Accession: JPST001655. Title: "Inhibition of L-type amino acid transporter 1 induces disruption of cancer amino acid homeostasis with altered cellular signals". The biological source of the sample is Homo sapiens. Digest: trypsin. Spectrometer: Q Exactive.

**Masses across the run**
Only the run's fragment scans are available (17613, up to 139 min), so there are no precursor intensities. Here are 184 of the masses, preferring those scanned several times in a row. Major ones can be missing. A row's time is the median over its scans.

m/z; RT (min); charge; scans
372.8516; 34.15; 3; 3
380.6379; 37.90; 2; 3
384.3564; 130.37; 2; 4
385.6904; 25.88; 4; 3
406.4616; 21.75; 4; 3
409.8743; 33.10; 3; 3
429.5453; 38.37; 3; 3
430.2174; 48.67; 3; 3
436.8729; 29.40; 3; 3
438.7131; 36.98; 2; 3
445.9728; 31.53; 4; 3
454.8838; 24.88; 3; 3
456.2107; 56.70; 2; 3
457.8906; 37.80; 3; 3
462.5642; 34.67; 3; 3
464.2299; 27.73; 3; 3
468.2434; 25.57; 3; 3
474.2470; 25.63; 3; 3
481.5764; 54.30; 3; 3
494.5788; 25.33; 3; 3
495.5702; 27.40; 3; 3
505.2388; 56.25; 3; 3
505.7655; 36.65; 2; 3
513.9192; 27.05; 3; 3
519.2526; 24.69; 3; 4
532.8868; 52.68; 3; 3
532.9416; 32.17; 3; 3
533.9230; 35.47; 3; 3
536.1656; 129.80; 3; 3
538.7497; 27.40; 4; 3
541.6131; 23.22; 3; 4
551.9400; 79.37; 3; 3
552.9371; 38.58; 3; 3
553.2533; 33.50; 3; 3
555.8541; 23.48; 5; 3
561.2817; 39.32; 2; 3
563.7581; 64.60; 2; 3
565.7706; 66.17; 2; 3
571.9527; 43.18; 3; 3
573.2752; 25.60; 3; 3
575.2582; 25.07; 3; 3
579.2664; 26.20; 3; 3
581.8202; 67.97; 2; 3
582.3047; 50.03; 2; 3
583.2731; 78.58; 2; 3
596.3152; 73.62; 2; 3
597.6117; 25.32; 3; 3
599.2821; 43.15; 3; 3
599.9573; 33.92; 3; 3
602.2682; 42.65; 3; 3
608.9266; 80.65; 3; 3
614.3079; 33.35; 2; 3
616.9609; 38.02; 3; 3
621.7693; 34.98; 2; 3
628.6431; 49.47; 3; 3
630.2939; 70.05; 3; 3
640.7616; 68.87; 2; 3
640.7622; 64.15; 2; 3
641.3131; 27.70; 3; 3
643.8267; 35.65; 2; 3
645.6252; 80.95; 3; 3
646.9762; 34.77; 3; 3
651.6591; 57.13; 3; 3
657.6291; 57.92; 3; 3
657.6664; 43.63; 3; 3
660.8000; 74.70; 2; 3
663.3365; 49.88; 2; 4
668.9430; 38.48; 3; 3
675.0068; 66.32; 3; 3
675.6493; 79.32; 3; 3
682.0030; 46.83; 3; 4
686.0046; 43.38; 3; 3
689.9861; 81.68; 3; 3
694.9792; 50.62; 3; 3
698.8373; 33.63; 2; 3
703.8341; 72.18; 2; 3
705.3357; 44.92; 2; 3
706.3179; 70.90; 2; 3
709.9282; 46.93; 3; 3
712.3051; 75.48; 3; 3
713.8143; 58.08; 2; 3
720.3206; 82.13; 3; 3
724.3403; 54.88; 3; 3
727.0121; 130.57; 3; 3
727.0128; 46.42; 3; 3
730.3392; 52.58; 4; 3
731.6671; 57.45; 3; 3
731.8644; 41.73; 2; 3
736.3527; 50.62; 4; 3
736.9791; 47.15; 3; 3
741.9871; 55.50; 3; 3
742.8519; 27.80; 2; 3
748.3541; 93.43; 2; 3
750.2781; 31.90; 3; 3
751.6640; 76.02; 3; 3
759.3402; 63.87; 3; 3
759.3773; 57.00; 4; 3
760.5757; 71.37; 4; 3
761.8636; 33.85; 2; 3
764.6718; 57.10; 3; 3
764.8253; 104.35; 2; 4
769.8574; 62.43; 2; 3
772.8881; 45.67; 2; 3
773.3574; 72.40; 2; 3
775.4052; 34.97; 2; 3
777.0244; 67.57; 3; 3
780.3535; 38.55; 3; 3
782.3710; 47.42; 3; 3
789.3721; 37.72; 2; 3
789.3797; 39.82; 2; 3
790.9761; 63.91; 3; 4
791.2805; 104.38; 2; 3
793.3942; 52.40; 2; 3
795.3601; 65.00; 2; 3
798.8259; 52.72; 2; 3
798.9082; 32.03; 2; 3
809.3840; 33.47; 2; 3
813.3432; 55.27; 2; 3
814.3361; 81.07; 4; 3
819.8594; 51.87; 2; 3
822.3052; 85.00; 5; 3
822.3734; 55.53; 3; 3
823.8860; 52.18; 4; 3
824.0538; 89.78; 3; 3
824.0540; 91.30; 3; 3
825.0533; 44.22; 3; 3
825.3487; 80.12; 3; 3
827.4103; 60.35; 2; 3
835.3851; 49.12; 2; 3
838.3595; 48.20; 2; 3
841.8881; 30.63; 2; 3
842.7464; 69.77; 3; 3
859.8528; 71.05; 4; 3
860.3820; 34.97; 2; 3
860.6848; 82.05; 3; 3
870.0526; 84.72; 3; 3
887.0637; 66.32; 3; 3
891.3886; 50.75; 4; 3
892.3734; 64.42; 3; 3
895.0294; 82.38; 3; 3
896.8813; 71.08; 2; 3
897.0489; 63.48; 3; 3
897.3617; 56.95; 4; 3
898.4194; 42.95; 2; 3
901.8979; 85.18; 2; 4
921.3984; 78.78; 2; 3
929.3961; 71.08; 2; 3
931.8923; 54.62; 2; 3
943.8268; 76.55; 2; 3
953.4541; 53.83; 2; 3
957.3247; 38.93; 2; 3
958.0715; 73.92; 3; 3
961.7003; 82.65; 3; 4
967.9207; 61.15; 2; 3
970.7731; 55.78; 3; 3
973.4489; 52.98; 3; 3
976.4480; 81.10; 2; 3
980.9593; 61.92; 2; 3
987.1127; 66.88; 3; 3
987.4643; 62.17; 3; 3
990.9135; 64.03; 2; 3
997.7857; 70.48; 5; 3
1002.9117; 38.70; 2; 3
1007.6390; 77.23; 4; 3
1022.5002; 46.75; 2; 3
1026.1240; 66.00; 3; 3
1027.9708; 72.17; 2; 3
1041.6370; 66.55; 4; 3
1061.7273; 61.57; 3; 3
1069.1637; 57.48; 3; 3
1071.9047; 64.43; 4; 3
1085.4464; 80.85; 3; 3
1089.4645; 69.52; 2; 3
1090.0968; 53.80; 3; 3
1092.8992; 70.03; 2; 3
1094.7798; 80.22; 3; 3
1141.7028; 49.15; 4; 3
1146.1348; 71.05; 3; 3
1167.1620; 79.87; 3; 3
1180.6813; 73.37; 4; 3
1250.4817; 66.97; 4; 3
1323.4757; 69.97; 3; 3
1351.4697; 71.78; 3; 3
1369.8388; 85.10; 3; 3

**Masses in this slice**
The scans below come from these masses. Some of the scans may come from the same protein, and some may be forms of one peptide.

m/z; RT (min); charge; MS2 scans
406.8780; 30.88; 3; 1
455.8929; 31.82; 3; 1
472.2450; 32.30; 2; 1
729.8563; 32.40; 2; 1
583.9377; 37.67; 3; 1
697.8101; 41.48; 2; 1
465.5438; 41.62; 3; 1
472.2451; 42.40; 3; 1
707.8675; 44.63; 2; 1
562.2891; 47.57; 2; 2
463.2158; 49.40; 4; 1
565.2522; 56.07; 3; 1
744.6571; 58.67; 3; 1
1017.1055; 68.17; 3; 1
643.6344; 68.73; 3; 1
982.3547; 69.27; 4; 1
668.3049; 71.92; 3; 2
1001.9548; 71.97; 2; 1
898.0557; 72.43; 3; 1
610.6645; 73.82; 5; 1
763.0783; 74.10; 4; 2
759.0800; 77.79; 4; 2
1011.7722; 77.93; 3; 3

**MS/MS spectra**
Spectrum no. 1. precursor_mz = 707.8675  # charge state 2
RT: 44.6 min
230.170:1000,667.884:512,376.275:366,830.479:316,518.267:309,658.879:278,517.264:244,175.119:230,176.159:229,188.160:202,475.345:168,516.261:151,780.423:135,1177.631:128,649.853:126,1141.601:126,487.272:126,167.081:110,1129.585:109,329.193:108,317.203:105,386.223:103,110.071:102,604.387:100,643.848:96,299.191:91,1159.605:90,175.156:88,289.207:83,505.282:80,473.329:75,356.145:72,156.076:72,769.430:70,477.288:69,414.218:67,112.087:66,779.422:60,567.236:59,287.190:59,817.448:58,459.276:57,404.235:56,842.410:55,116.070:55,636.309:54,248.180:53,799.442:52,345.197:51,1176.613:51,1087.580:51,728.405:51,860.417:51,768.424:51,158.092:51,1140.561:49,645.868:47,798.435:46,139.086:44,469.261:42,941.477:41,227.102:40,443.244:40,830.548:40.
Annotation:
230.170,intact tag
289.207,a1
317.203,b1
356.145,internal-PEE
376.275,y1
386.223,b2-H2O
404.235,b2
475.345,y2
487.272,b3-H3PO4
567.236,b3-H2O
604.387,y3
658.879,precursor-H3PO4^2
830.479,y5
842.410,b6-H3PO4
941.477,b7-H3PO4
Suggested sequence: [TMT6plex]-SST[Phospho]PEEVK[TMT6plex] (90%); [TMT6plex]-SS[Phospho]TPEEVK[TMT6plex] (5%)
Same sequence; the site is what is uncertain.

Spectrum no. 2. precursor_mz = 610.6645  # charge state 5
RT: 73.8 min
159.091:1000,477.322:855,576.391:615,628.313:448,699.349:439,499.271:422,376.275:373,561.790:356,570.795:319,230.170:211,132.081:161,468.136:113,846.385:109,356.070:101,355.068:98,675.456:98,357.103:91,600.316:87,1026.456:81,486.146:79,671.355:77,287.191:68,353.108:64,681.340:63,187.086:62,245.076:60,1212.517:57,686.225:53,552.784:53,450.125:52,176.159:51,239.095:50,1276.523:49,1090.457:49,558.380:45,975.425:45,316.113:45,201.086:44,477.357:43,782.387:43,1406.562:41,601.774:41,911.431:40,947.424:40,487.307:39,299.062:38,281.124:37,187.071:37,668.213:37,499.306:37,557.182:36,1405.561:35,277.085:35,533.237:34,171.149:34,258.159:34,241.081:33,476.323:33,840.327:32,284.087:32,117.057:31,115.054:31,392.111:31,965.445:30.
Annotation:
159.091,imm W
187.071,internal-GE
201.086,internal-EA
230.170,intact tag
245.076,internal-DE
277.085,internal-M[Oxidation]E
287.191,b1
316.113,internal-DEA
376.275,y1
392.111,internal-M[Oxidation]ED
477.322,y2
499.271,b3
558.380,y3-H2O
576.391,y3
600.316,a4
628.313,b4
671.355,a5
675.456,y4
681.340,b5-H2O
699.349,b5
782.387,b6-CH4SO
846.385,b6
911.431,b7-CH4SO
975.425,b7
1026.456,b8-CH4SO
1090.457,b8
1212.517,b10-CH4SO
1276.523,b10
1405.561,b11
1406.562,b11 13C
Suggested sequence: [TMT6plex]-GPDEAM[Oxidation]EDGEEGS[Phospho]DDEAEWVVTK[TMT6plex] (99%)

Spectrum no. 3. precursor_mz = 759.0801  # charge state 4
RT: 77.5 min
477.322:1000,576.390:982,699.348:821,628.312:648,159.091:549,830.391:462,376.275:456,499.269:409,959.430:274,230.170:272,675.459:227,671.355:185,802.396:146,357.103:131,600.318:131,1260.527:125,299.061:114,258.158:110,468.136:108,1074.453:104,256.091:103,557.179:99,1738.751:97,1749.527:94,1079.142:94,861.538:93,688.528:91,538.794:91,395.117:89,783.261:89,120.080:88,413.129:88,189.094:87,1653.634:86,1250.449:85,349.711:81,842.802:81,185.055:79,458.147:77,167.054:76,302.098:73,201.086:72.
Relative to scan 2, the neutral mass is about 15.99 Da lighter. Shared peaks include scan 2's b3, b4, b5, y1, y2, y3 and y4. Moved by the same mass: that scan's b6 to 830.391, b7 to 959.430, b8 to 1074.453, b10 to 1260.527.
Annotation:
159.091,imm W
201.086,internal-EA
230.170,intact tag
302.098,internal-EDG
376.275,y1
477.322,y2
499.269,b3
576.390,y3
600.318,a4
628.312,b4
671.355,a5
675.459,y4
699.348,b5
802.396,a6
830.391,b6
861.538,y5
959.430,b7
1074.453,b8
1260.527,b10
Suggested sequence: [TMT6plex]-GPDEAMEDGEEGS[Phospho]DDEAEWVVTK[TMT6plex] (99%)

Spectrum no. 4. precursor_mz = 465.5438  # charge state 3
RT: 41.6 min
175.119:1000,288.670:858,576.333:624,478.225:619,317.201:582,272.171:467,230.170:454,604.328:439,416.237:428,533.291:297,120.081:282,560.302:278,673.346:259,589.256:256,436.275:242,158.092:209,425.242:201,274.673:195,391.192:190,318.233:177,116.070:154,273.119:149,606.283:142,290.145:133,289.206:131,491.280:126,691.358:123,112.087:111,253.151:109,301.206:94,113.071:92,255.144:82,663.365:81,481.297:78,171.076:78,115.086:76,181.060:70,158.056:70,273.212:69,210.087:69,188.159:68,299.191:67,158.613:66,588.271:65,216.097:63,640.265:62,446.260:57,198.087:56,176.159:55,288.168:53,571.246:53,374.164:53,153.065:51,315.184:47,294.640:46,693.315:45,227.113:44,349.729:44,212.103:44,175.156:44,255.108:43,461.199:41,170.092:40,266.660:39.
Annotation:
112.087,imm R-NH3
120.081,imm F
158.092,y1-NH3
175.119,y1
198.087,internal-SQ-H2O
216.097,internal-SQ
230.170,intact tag
273.119,y2-NH3
289.206,a1
290.145,y2
294.640,y5-H2O^2
317.201,b1
374.164,y3-NH3
391.192,y3
436.275,a2
446.260,b2-H2O
461.199,y4-NH3
478.225,y4
533.291,b3-H3PO4
588.271,y5-H2O
589.256,y5-NH3
604.328,b4-H3PO4
606.283,y5
691.358,b5-H3PO4
693.315,y6
Suggested sequence: [TMT6plex]-SFS[Phospho]ASQSTDR (95%)

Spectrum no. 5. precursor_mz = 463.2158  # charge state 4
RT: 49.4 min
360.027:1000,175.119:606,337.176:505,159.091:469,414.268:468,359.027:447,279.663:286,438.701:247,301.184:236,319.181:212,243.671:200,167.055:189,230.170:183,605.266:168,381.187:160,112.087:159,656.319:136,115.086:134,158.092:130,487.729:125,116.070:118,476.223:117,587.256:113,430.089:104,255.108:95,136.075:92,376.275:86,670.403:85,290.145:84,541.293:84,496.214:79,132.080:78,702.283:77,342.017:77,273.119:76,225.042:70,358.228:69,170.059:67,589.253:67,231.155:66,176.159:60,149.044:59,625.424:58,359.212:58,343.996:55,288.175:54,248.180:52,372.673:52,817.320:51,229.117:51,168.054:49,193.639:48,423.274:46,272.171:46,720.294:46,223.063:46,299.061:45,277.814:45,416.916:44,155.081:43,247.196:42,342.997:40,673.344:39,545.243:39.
Annotation:
112.087,imm R-NH3
158.092,y1-NH3
159.091,imm W
175.119,y1
193.639,b1^2
230.170,intact tag
273.119,y2-NH3
279.663,b3^2
290.145,y2
337.176,b4^2
372.673,y5-NH3^2
381.187,y5^2
438.701,y6^2
476.223,y3
487.729,b6^2
496.214,y7^2
541.293,b3-NH3
545.243,b7^2
587.256,y4-H2O
589.253,y8^2
605.266,y4
656.319,b4-NH3
673.344,b4
Suggested sequence: [TMT6plex]-RGDDWN[Deamidated]DREWDR (99%)

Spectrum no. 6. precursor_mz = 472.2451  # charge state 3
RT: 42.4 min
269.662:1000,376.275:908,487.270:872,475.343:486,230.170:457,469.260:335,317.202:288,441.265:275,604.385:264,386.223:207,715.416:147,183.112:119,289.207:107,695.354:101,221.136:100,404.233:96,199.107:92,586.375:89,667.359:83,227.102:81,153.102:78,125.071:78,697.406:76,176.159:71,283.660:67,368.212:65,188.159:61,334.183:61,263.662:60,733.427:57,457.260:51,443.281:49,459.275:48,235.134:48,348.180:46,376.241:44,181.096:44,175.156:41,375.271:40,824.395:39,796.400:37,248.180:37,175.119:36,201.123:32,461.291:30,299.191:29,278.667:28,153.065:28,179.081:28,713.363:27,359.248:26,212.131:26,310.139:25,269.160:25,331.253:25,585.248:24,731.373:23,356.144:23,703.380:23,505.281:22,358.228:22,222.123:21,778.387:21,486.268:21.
The same neutral mass as scan 1, at another charge, but 2 min earlier. Shared peaks include scan 1's b1, b2, y1, y2 and y3.
Annotation:
199.107,internal-PE-CO
227.102,internal-PE
230.170,intact tag
289.207,a1
317.202,b1
356.144,internal-PEE
359.248,y1-NH3
376.241,a2
376.275,y1
386.223,b2-H2O
404.233,b2
457.260,y6-H3PO4^2
475.343,y2
487.270,b3-H3PO4
585.248,b3
586.375,y3-H2O
604.385,y3
713.363,b5-H3PO4
715.416,y4-H2O
733.427,y4
Suggested sequence: [TMT6plex]-SST[Phospho]PEEVK[TMT6plex] (98%)

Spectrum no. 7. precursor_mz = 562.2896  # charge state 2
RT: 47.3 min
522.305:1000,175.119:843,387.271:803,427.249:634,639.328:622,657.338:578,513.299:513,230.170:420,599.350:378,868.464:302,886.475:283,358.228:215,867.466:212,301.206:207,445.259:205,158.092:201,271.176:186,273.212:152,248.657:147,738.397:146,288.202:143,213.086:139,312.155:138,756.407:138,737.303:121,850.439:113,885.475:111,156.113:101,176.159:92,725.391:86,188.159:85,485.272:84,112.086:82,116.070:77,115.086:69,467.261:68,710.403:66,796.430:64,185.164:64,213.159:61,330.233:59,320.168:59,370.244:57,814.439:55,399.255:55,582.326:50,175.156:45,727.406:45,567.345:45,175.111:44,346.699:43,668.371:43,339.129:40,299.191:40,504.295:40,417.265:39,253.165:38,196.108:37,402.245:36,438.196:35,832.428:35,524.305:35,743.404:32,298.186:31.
Annotation:
112.086,imm R-NH3
158.092,y1-NH3
175.119,y1
185.164,internal-VL-CO
213.086,internal-PD
213.159,internal-VL
230.170,intact tag
271.176,y2-NH3
273.212,a1
288.202,y2
301.206,b1
312.155,internal-PDV
330.233,a2
358.228,b2
370.244,y3-NH3
387.271,y3
427.249,b3-H3PO4
485.272,y4-NH3
513.299,precursor-H3PO4^2
524.305,b4-H3PO4
582.326,y5-NH3
599.350,y5
639.328,b5-H3PO4
668.371,y6-H3PO4
725.391,y7-H3PO4
737.303,b5
738.397,b6-H3PO4
Suggested sequence: [TMT6plex]-AGS[Phospho]PDVLR (99%)

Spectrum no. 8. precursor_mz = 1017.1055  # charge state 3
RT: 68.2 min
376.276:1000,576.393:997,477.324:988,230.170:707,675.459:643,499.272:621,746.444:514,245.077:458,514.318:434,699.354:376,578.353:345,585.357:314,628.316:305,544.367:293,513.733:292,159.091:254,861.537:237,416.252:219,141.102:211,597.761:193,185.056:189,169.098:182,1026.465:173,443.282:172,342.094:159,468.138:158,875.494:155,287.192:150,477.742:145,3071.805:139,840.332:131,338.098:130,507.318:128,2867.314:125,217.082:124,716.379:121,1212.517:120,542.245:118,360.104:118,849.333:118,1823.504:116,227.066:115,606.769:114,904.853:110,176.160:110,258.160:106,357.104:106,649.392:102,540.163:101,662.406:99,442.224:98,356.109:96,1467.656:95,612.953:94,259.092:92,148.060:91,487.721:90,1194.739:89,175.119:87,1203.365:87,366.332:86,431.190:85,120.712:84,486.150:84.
Same neutral mass as scan 2, at another charge, but 6 min earlier. Recurring here: scan 2's b1, b3, b4, b5, y1, y2, y3 and y4.
Annotation:
159.091,imm W
230.170,intact tag
287.192,b1
342.094,internal-DDE-H2O
360.104,internal-DDE
376.276,y1
477.324,y2
499.272,b3
576.393,y3
628.316,b4
675.459,y4
699.354,b5
861.537,y5
1026.465,b8-CH4SO
1212.517,b10-CH4SO
Suggested sequence: [TMT6plex]-GPDEAM[Oxidation]EDGEEGS[Phospho]DDEAEWVVTK[TMT6plex] (90%)

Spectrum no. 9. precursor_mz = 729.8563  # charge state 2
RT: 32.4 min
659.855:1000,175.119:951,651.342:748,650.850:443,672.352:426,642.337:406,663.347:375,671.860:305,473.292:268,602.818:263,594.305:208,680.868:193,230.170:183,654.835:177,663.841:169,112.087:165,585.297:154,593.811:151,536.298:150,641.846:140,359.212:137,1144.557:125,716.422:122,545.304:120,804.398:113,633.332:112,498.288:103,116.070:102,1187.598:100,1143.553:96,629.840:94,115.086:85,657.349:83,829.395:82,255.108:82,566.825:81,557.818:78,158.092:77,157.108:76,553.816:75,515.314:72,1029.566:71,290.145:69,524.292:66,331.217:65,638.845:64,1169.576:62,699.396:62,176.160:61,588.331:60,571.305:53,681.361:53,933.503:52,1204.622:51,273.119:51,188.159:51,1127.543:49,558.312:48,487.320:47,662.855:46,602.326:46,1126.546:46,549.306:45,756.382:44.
Annotation:
112.087,imm R-NH3
157.108,y1-H2O
158.092,y1-NH3
175.119,y1
230.170,intact tag
273.119,y2-NH3
290.145,y2
331.217,a1
359.212,b1
487.320,a2
498.288,b2-NH3
515.314,b2
536.298,b7-H3PO4^2
593.811,b8-H3PO4^2
680.868,precursor-H3PO4^2
699.396,b4
1169.576,b7
Suggested sequence: [TMT6plex]-ERPSS[Phospho]FRDR (90%); [TMT6plex]-ERPS[Phospho]SFRDR (10%)
Same sequence; the site is what is uncertain.

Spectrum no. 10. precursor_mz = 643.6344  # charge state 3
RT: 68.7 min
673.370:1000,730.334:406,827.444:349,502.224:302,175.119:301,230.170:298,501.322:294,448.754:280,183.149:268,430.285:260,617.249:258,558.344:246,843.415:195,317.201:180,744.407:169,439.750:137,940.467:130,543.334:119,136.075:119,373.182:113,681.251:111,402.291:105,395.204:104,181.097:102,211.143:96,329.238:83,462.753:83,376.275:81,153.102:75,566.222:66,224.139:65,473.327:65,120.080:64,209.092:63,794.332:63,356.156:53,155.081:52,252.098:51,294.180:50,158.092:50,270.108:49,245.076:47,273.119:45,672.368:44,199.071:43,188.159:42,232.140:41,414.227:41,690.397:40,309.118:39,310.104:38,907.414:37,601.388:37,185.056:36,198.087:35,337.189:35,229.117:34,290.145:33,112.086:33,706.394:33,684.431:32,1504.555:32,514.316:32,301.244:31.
Annotation:
112.086,imm R-NH3
158.092,y1-NH3
175.119,y1
183.149,internal-PL-CO
211.143,internal-PL
229.117,internal-LD
230.170,intact tag
245.076,internal-DE
273.119,y2-NH3
290.145,y2
317.201,b1
373.182,y3-CH4SO
402.291,a2
430.285,b2
473.327,a3
501.322,b3
502.224,y4-CH4SO
558.344,b4
566.222,y4
617.249,y5-CH4SO
673.370,b5
681.251,y5
730.334,y6-CH4SO
744.407,b6
794.332,y6
827.444,b7-H3PO4
843.415,y7-CH4SO
907.414,y7
940.467,y8-CH4SO
Suggested sequence: [TMT6plex]-SIAGDAT[Phospho]PLLDEM[Oxidation]DR (99%)

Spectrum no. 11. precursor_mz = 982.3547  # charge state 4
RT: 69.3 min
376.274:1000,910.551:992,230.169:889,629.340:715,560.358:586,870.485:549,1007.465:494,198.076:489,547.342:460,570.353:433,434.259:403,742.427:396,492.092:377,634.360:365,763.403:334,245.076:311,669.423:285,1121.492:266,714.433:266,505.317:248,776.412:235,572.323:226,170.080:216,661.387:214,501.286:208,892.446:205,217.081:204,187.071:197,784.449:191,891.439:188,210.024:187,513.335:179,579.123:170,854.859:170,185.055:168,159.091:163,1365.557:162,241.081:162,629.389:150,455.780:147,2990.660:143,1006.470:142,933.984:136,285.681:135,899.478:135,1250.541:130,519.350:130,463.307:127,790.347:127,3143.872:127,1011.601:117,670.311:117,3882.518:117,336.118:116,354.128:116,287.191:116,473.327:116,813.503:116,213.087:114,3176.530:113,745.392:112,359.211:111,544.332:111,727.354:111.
Annotation:
230.169,intact tag
285.681,y3^2
287.191,b1
376.274,y1
434.259,b2
513.335,y2
519.350,a3
547.342,b3
570.353,y3
661.387,b4
669.423,y4
776.412,b5
784.449,y5
891.439,b6
892.446,b6 13C
899.478,y6
1006.470,b7
1121.492,b8
1250.541,b9
1365.557,b10
Suggested sequence: [TMT6plex]-GFINDDDDEDEGEEDEGS[Phospho]DS[Phospho]GDS[Phospho]EDDVGHK[TMT6plex] (80%); another sequence or form (20%)

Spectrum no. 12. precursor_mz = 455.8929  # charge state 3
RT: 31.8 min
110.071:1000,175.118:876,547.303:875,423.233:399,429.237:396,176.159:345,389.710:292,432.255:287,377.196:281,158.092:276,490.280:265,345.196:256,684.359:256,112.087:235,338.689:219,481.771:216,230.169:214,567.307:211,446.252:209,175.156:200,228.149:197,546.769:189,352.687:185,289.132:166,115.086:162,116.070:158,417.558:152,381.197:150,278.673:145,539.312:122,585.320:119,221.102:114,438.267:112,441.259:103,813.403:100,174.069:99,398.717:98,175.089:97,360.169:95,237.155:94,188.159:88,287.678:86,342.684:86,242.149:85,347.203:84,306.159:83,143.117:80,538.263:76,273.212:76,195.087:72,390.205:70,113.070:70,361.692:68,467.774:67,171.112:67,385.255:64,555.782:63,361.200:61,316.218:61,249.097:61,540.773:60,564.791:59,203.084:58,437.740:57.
Annotation:
110.071,imm H
112.087,imm R-NH3
143.117,internal-GI-CO
158.092,y1-NH3
171.112,internal-GI
175.089,internal-AM-CO
175.118,y1
195.087,internal-HG
203.084,internal-AM
228.149,b2-H3PO4^2
230.169,intact tag
242.149,internal-GIA
289.132,y2-NH3
306.159,y2
342.684,y6^2
360.169,y3-NH3
361.200,b4-H3PO4^2
377.196,y3
389.710,b5-H3PO4^2
423.233,precursor-H3PO4^3
446.252,b6-H3PO4^2
481.771,b7-H3PO4^2
490.280,y4
547.303,y5
684.359,y6
813.403,y7
Suggested sequence: [TMT6plex]-S[Phospho]REHGIAMR (99%)

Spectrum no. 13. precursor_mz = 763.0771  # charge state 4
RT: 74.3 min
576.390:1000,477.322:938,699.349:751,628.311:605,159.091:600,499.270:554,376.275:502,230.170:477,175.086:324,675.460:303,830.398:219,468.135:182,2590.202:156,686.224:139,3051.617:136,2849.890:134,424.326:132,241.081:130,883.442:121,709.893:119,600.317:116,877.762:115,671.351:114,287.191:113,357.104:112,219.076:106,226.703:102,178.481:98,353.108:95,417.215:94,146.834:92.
The same neutral mass as scan 2, at another charge. Shared peaks include scan 2's b1, b3, b4, b5, y1, y2, y3 and y4.
Annotation:
159.091,imm W
230.170,intact tag
287.191,b1
376.275,y1
477.322,y2
499.270,b3
576.390,y3
600.317,a4
628.311,b4
671.351,a5
675.460,y4
699.349,b5
Suggested sequence: [TMT6plex]-GPDEAM[Oxidation]EDGEEGS[Phospho]DDEAEWVVTK[TMT6plex] (75%); [TMT6plex]-GPDEAMEDGEEGS[Phospho]DDEAEW[Oxidation]VVTK[TMT6plex] (10%)
Same sequence; the site is what is uncertain.

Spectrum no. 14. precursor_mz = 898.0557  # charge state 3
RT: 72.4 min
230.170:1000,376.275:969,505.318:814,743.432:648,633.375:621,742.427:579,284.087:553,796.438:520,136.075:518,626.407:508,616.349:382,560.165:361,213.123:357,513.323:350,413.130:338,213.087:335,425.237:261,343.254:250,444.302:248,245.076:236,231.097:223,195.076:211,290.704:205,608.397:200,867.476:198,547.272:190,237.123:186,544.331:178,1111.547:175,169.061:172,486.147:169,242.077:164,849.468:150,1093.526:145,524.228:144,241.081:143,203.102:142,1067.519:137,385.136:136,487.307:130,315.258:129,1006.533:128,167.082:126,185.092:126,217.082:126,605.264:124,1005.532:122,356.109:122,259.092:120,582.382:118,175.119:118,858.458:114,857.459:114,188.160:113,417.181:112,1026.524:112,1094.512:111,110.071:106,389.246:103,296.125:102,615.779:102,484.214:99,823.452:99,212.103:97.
Annotation:
136.075,imm Y
230.170,intact tag
315.258,a1
343.254,b1
376.275,y1
444.302,b2
487.307,y2-H2O
505.318,y2
513.323,b3-H3PO4
616.349,y3-NH3
626.407,b4-H3PO4
633.375,y3
796.438,y4
1026.524,y6
Suggested sequence: [TMT6plex]-LTS[Phospho]IGS[Phospho]DEDEETETYQEK[TMT6plex] (95%)

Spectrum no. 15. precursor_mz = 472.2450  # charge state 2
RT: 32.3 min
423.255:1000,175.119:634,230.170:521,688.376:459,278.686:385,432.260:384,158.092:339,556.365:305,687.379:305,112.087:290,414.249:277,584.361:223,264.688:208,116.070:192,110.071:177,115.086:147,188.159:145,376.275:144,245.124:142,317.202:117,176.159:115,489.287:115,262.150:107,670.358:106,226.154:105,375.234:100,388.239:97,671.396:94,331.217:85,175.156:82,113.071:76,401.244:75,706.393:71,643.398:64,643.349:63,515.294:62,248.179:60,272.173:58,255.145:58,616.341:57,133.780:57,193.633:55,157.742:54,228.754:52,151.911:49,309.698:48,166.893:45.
Annotation: no assignments
Suggested sequence: unidentified

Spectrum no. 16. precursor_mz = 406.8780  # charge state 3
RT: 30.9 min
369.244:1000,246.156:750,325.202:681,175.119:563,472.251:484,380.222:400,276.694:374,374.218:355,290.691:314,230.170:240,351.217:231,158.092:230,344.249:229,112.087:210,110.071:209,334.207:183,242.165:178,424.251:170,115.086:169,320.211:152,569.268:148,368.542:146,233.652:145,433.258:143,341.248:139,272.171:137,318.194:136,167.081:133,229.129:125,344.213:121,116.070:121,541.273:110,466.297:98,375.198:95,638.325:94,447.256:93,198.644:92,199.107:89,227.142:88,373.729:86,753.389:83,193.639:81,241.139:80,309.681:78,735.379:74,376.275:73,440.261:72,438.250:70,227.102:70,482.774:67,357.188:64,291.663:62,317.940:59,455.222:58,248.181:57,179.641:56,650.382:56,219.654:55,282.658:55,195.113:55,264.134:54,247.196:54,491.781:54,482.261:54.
Annotation:
112.087,imm R-NH3
158.092,y1-NH3
175.119,y1
193.639,b1^2
195.113,internal-PP
199.107,internal-PE-CO
227.102,internal-PE
229.129,y2-NH3
230.170,intact tag
233.652,b2-NH3^2
242.165,b2^2
246.156,y2
290.691,b3^2
325.202,b4-H3PO4^2
357.188,y3-H2O
373.729,b5-H3PO4^2
374.218,precursor-H3PO4^3
375.198,y3
438.250,b6-H3PO4^2
455.222,y4-NH3
466.297,b2-NH3
472.251,y4
541.273,y5-H3PO4
638.325,y6-H3PO4
735.379,y7-H3PO4
Suggested sequence: [TMT6plex]-RPPS[Phospho]PEAR (99%)

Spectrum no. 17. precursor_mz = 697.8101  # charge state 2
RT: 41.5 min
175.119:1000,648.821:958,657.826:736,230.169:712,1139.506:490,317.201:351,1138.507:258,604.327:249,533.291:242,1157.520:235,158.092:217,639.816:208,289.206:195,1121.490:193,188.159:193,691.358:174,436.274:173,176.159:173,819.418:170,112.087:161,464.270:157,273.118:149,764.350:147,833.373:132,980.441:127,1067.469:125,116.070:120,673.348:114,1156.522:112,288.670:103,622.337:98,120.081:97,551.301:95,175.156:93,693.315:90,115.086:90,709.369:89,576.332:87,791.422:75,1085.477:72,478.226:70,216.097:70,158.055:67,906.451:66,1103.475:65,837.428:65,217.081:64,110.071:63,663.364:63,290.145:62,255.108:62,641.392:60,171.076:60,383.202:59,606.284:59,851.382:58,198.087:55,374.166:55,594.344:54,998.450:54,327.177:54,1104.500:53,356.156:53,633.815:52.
The same neutral mass as scan 4, at another charge and at about the same time. Recurring here: that scan's b1, y1, y2, y4, y5 and y6.
Annotation:
112.087,imm R-NH3
120.081,imm F
158.092,y1-NH3
175.119,y1
198.087,internal-SQ-H2O
216.097,internal-SQ
217.081,internal-TD
230.169,intact tag
273.118,y2-NH3
289.206,a1
290.145,y2
317.201,b1
374.166,y3-NH3
436.274,a2
464.270,b2
478.226,y4
533.291,b3-H3PO4
604.327,b4-H3PO4
606.284,y5
648.821,precursor-H3PO4^2
691.358,b5-H3PO4
693.315,y6
764.350,y7
819.418,b6-H3PO4
833.373,y8-H3PO4
906.451,b7-H3PO4
980.441,y9-H3PO4
Suggested sequence: [TMT6plex]-SFS[Phospho]ASQSTDR (55%); [TMT6plex]-SFSAS[Phospho]QSTDR (40%)
Same sequence; the site is what is uncertain.

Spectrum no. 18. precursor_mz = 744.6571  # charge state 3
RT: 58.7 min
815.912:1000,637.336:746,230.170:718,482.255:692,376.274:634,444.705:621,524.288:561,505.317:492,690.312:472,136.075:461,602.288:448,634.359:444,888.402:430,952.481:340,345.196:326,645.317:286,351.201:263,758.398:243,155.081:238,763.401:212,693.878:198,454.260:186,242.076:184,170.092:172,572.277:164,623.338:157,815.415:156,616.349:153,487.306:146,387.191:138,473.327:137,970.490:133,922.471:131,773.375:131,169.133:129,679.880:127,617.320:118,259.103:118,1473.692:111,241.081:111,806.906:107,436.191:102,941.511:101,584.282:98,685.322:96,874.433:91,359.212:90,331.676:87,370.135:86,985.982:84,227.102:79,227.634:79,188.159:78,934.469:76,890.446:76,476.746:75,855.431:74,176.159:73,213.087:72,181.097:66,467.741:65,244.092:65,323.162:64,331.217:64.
Annotation:
136.075,imm Y
230.170,intact tag
323.162,b3^2
345.196,b1
351.201,internal-PVPG
387.191,b4^2
436.191,b5-NH3^2
444.705,b5^2
454.260,a2
482.255,b2
602.288,y6-H3PO4
617.320,a3
645.317,b3
773.375,b4
888.402,b5
Suggested sequence: [TMT6plex]-DHYQDPVPGIT[Phospho]PS[Phospho]SSSR (35%); [TMT6plex]-DHYQDPVPGIT[Phospho]PSS[Phospho]SSR (20%); [TMT6plex]-DHYQDPVPGIT[Phospho]PSSSS[Phospho]R (15%); [TMT6plex]-DHYQDPVPGIT[Phospho]PSSS[Phospho]SR (15%)
Same sequence; the site is what is uncertain.

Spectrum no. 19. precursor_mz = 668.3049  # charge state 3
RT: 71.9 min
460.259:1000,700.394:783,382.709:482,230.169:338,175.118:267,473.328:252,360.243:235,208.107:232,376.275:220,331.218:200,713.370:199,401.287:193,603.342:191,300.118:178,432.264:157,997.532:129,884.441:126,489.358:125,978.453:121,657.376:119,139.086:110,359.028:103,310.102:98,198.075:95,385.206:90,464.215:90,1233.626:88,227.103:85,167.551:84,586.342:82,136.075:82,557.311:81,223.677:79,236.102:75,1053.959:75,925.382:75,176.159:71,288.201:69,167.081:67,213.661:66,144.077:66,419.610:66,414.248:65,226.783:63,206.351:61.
Annotation:
175.118,y1
227.103,internal-EP
230.169,intact tag
288.201,y2
300.118,internal-DPS
331.218,b1
401.287,y3
432.264,a2
460.259,b2
557.311,b3
603.342,y5
700.394,y6
713.370,b5-H3PO4
884.441,y8-H3PO4
997.532,y9-H3PO4
Suggested sequence: [TMT6plex]-TEPSS[Phospho]PLS[Phospho]DPSDIIR (75%); [TMT6plex]-TEPS[Phospho]SPLS[Phospho]DPSDIIR (20%)
Same sequence; the site is what is uncertain.

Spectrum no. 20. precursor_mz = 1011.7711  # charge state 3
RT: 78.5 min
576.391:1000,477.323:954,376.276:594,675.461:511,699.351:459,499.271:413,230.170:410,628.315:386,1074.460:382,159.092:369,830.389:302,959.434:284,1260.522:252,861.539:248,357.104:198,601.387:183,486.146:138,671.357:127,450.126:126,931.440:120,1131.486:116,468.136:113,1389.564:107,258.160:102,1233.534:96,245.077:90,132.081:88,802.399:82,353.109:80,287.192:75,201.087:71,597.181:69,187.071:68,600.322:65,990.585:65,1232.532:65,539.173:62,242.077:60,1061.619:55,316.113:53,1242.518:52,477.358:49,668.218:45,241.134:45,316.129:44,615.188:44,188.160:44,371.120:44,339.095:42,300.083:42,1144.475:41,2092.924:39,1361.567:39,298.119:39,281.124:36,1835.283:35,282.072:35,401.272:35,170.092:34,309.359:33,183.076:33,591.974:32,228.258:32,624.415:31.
The same neutral mass as scan 3, in a different charge state. The peaks in common include scan 3's b7, b8, b10, y1, y2, y3, y4 and y5.
Annotation:
159.092,imm W
183.076,internal-EA-H2O
187.071,internal-GE
201.087,internal-EA
230.170,intact tag
245.077,internal-DE
287.192,b1
298.119,internal-EW-H2O
316.113,internal-DEA
316.129,internal-EW
376.276,y1
477.323,y2
499.271,b3
576.391,y3
600.322,a4
628.315,b4
671.357,a5
675.461,y4
699.351,b5
802.399,a6
830.389,b6
861.539,y5
931.440,y15-H3PO4^2
959.434,b7
990.585,y6
1061.619,y7
1074.460,b8
1131.486,b9
1232.532,a10
1233.534,a10 13C
1242.518,b10-H2O
1260.522,b10
1361.567,a11
1389.564,b11
Suggested sequence: [TMT6plex]-GPDEAMEDGEEGS[Phospho]DDEAEWVVTK[TMT6plex] (99%)

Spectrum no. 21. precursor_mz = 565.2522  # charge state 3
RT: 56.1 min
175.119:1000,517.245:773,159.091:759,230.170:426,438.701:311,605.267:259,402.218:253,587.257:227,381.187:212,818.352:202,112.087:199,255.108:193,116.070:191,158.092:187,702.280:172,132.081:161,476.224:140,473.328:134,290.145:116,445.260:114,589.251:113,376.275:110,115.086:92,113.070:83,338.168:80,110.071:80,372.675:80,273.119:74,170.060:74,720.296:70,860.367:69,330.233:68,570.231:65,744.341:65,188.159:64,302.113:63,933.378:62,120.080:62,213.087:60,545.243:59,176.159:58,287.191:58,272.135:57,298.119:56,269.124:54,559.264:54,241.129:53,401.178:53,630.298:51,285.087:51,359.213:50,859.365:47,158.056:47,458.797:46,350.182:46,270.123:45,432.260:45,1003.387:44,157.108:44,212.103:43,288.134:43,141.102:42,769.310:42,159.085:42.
Against scan 5, this peptide measures about 156.10 Da lighter. Shared peaks include that scan's y1, y2, y3, y4, y5^2, y6^2 and y8^2. Moved by the same mass: that scan's b4 to 517.245 (b3 here).
Annotation:
112.087,imm R-NH3
157.108,y1-H2O
158.092,y1-NH3
159.091,imm W
175.119,y1
230.170,intact tag
272.135,y2-H2O
273.119,y2-NH3
287.191,b1
290.145,y2
302.113,internal-DW
372.675,y5-NH3^2
381.187,y5^2
401.178,internal-DRE
402.218,b2
438.701,y6^2
476.224,y3
517.245,b3
545.243,b7^2
587.257,y4-H2O
589.251,y8^2
605.267,y4
744.341,y5-NH3
818.352,b5
859.365,y6-NH3
933.378,b6
Suggested sequence: [TMT6plex]-GDDWN[Deamidated]DREWDR (99%)

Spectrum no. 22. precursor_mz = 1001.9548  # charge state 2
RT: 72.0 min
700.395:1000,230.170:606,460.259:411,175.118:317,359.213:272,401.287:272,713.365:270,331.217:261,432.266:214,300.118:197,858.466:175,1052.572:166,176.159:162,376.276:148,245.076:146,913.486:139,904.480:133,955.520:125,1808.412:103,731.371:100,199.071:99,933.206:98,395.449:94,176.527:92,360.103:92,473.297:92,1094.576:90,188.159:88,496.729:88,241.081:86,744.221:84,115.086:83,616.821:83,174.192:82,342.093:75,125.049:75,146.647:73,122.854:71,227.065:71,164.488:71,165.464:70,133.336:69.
Annotation:
175.118,y1
230.170,intact tag
300.118,internal-DPS
331.217,b1
401.287,y3
432.266,a2
460.259,b2
700.395,y6
713.365,b5-H3PO4
1094.576,y10-H3PO4
Suggested sequence: [TMT6plex]-TEPSS[Phospho]PLS[Phospho]DPSDIIR (70%); [TMT6plex]-TEPS[Phospho]SPLS[Phospho]DPSDIIR (20%)
Same sequence; the site is what is uncertain.

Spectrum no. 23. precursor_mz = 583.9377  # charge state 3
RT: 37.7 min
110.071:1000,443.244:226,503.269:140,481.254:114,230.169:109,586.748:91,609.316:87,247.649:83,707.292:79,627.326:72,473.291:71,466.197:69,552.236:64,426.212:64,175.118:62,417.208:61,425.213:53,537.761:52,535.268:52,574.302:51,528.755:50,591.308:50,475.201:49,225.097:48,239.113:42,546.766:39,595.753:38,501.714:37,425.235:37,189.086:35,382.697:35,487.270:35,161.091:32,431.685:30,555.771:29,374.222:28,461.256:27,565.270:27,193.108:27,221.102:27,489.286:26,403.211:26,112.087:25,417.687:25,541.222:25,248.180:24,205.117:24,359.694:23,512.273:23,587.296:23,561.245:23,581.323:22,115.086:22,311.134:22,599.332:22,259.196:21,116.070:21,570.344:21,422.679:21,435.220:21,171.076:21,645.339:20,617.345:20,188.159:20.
Annotation:
110.071,imm H
161.091,internal-TS-CO
171.076,internal-TS-H2O
189.086,internal-TS
205.117,y2
221.102,internal-HT-H2O
225.097,internal-SH
230.169,intact tag
239.113,internal-HT
259.196,a1
374.222,b2
382.697,b6-H3PO4^2
422.679,b6-H2O^2
425.213,y4-H2O
426.212,b7-H3PO4^2
431.685,b6^2
443.244,b3-H3PO4
466.197,b7-H2O^2
475.201,b7^2
501.714,b8-H2O^2
541.222,b3
552.236,b9-H2O^2
555.771,b10-H3PO4^2
561.245,b9^2
595.753,b10-H2O^2
627.326,b5-H3PO4
707.292,b5-H2O
Suggested sequence: [TMT6plex]-GSS[Phospho]PSHSATSVHTSV (75%); [TMT6plex]-GSSPS[Phospho]HSATSVHTSV (15%)
Same sequence; the site is what is uncertain.

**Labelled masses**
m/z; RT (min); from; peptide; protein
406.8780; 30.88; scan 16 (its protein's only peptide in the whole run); [TMT6plex]-RPPS[Phospho]PEAR; MTX1 (rests on one peptide)
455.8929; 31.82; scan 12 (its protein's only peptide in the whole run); [TMT6plex]-S[Phospho]REHGIAMR; CMC2 (rests on one peptide)
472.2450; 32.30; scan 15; unknown; -
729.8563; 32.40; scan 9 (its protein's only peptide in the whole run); [TMT6plex]-ERPSS[Phospho]FRDR (site uncertain); PNISR (rests on one peptide)
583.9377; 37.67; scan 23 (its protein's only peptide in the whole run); [TMT6plex]-GSS[Phospho]PSHSATSVHTSV (site uncertain); MTMR1 (rests on one peptide)
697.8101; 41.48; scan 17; [TMT6plex]-SFS[Phospho]ASQSTDR (site uncertain); ZBTB21
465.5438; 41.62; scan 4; [TMT6plex]-SFS[Phospho]ASQSTDR; ZBTB21
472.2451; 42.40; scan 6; [TMT6plex]-SST[Phospho]PEEVK[TMT6plex]; CFL1
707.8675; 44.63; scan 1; [TMT6plex]-SST[Phospho]PEEVK[TMT6plex] (site uncertain); CFL1
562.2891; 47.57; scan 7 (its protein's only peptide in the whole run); [TMT6plex]-AGS[Phospho]PDVLR; ZNF740 (rests on one peptide)
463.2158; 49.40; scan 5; [TMT6plex]-RGDDWN[Deamidated]DREWDR; SRRT
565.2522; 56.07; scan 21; [TMT6plex]-GDDWN[Deamidated]DREWDR; SRRT
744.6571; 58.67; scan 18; [TMT6plex]-DHYQDPVPGIT[Phospho]PS[Phospho]SSSR (site uncertain); SUPT6H
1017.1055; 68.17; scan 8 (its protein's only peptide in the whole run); [TMT6plex]-GPDEAM[Oxidation]EDGEEGS[Phospho]DDEAEWVVTK[TMT6plex]; EHD2 (rests on one peptide)
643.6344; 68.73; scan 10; [TMT6plex]-SIAGDAT[Phospho]PLLDEM[Oxidation]DR; SUPT6H
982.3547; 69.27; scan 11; [TMT6plex]-GFINDDDDEDEGEEDEGS[Phospho]DS[Phospho]GDS[Phospho]EDDVGHK[TMT6plex] (uncertain); SUPT6H, if the peptide is right
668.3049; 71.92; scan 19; [TMT6plex]-TEPSS[Phospho]PLS[Phospho]DPSDIIR (site uncertain); ZBTB21
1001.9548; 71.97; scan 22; [TMT6plex]-TEPSS[Phospho]PLS[Phospho]DPSDIIR (site uncertain); ZBTB21
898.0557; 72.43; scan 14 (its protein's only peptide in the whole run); [TMT6plex]-LTS[Phospho]IGS[Phospho]DEDEETETYQEK[TMT6plex]; SLC12A6 (rests on one peptide)
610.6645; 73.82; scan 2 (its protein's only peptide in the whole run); [TMT6plex]-GPDEAM[Oxidation]EDGEEGS[Phospho]DDEAEWVVTK[TMT6plex]; EHD2 (rests on one peptide)
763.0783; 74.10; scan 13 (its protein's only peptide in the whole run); [TMT6plex]-GPDEAM[Oxidation]EDGEEGS[Phospho]DDEAEWVVTK[TMT6plex] (site uncertain); EHD2 (rests on one peptide)
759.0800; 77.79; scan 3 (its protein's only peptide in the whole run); [TMT6plex]-GPDEAMEDGEEGS[Phospho]DDEAEWVVTK[TMT6plex]; EHD2 (rests on one peptide)
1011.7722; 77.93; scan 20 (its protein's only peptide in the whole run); [TMT6plex]-GPDEAMEDGEEGS[Phospho]DDEAEWVVTK[TMT6plex]; EHD2 (rests on one peptide)

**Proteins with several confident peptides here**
- Scans 4, 17, 19 and 22: 2 peptides of Zinc finger and BTB domain-containing protein 21 (ZBTB21, Q9ULJ3). These scans cover residues 409-418 and 431-445 of its 1066 residues.
- Scans 5 and 21: 2 peptides of Serrate RNA effector molecule homolog (SRRT, Q9BXP5). These scans cover residues 34-45 of its 876 residues.
- Scans 10 and 18: 2 peptides of Transcription elongation factor SPT6 (SUPT6H, Q7KZ85). These scans cover residues 1513-1529 and 1712-1726 of its 1726 residues. Scan 11 may belong here too.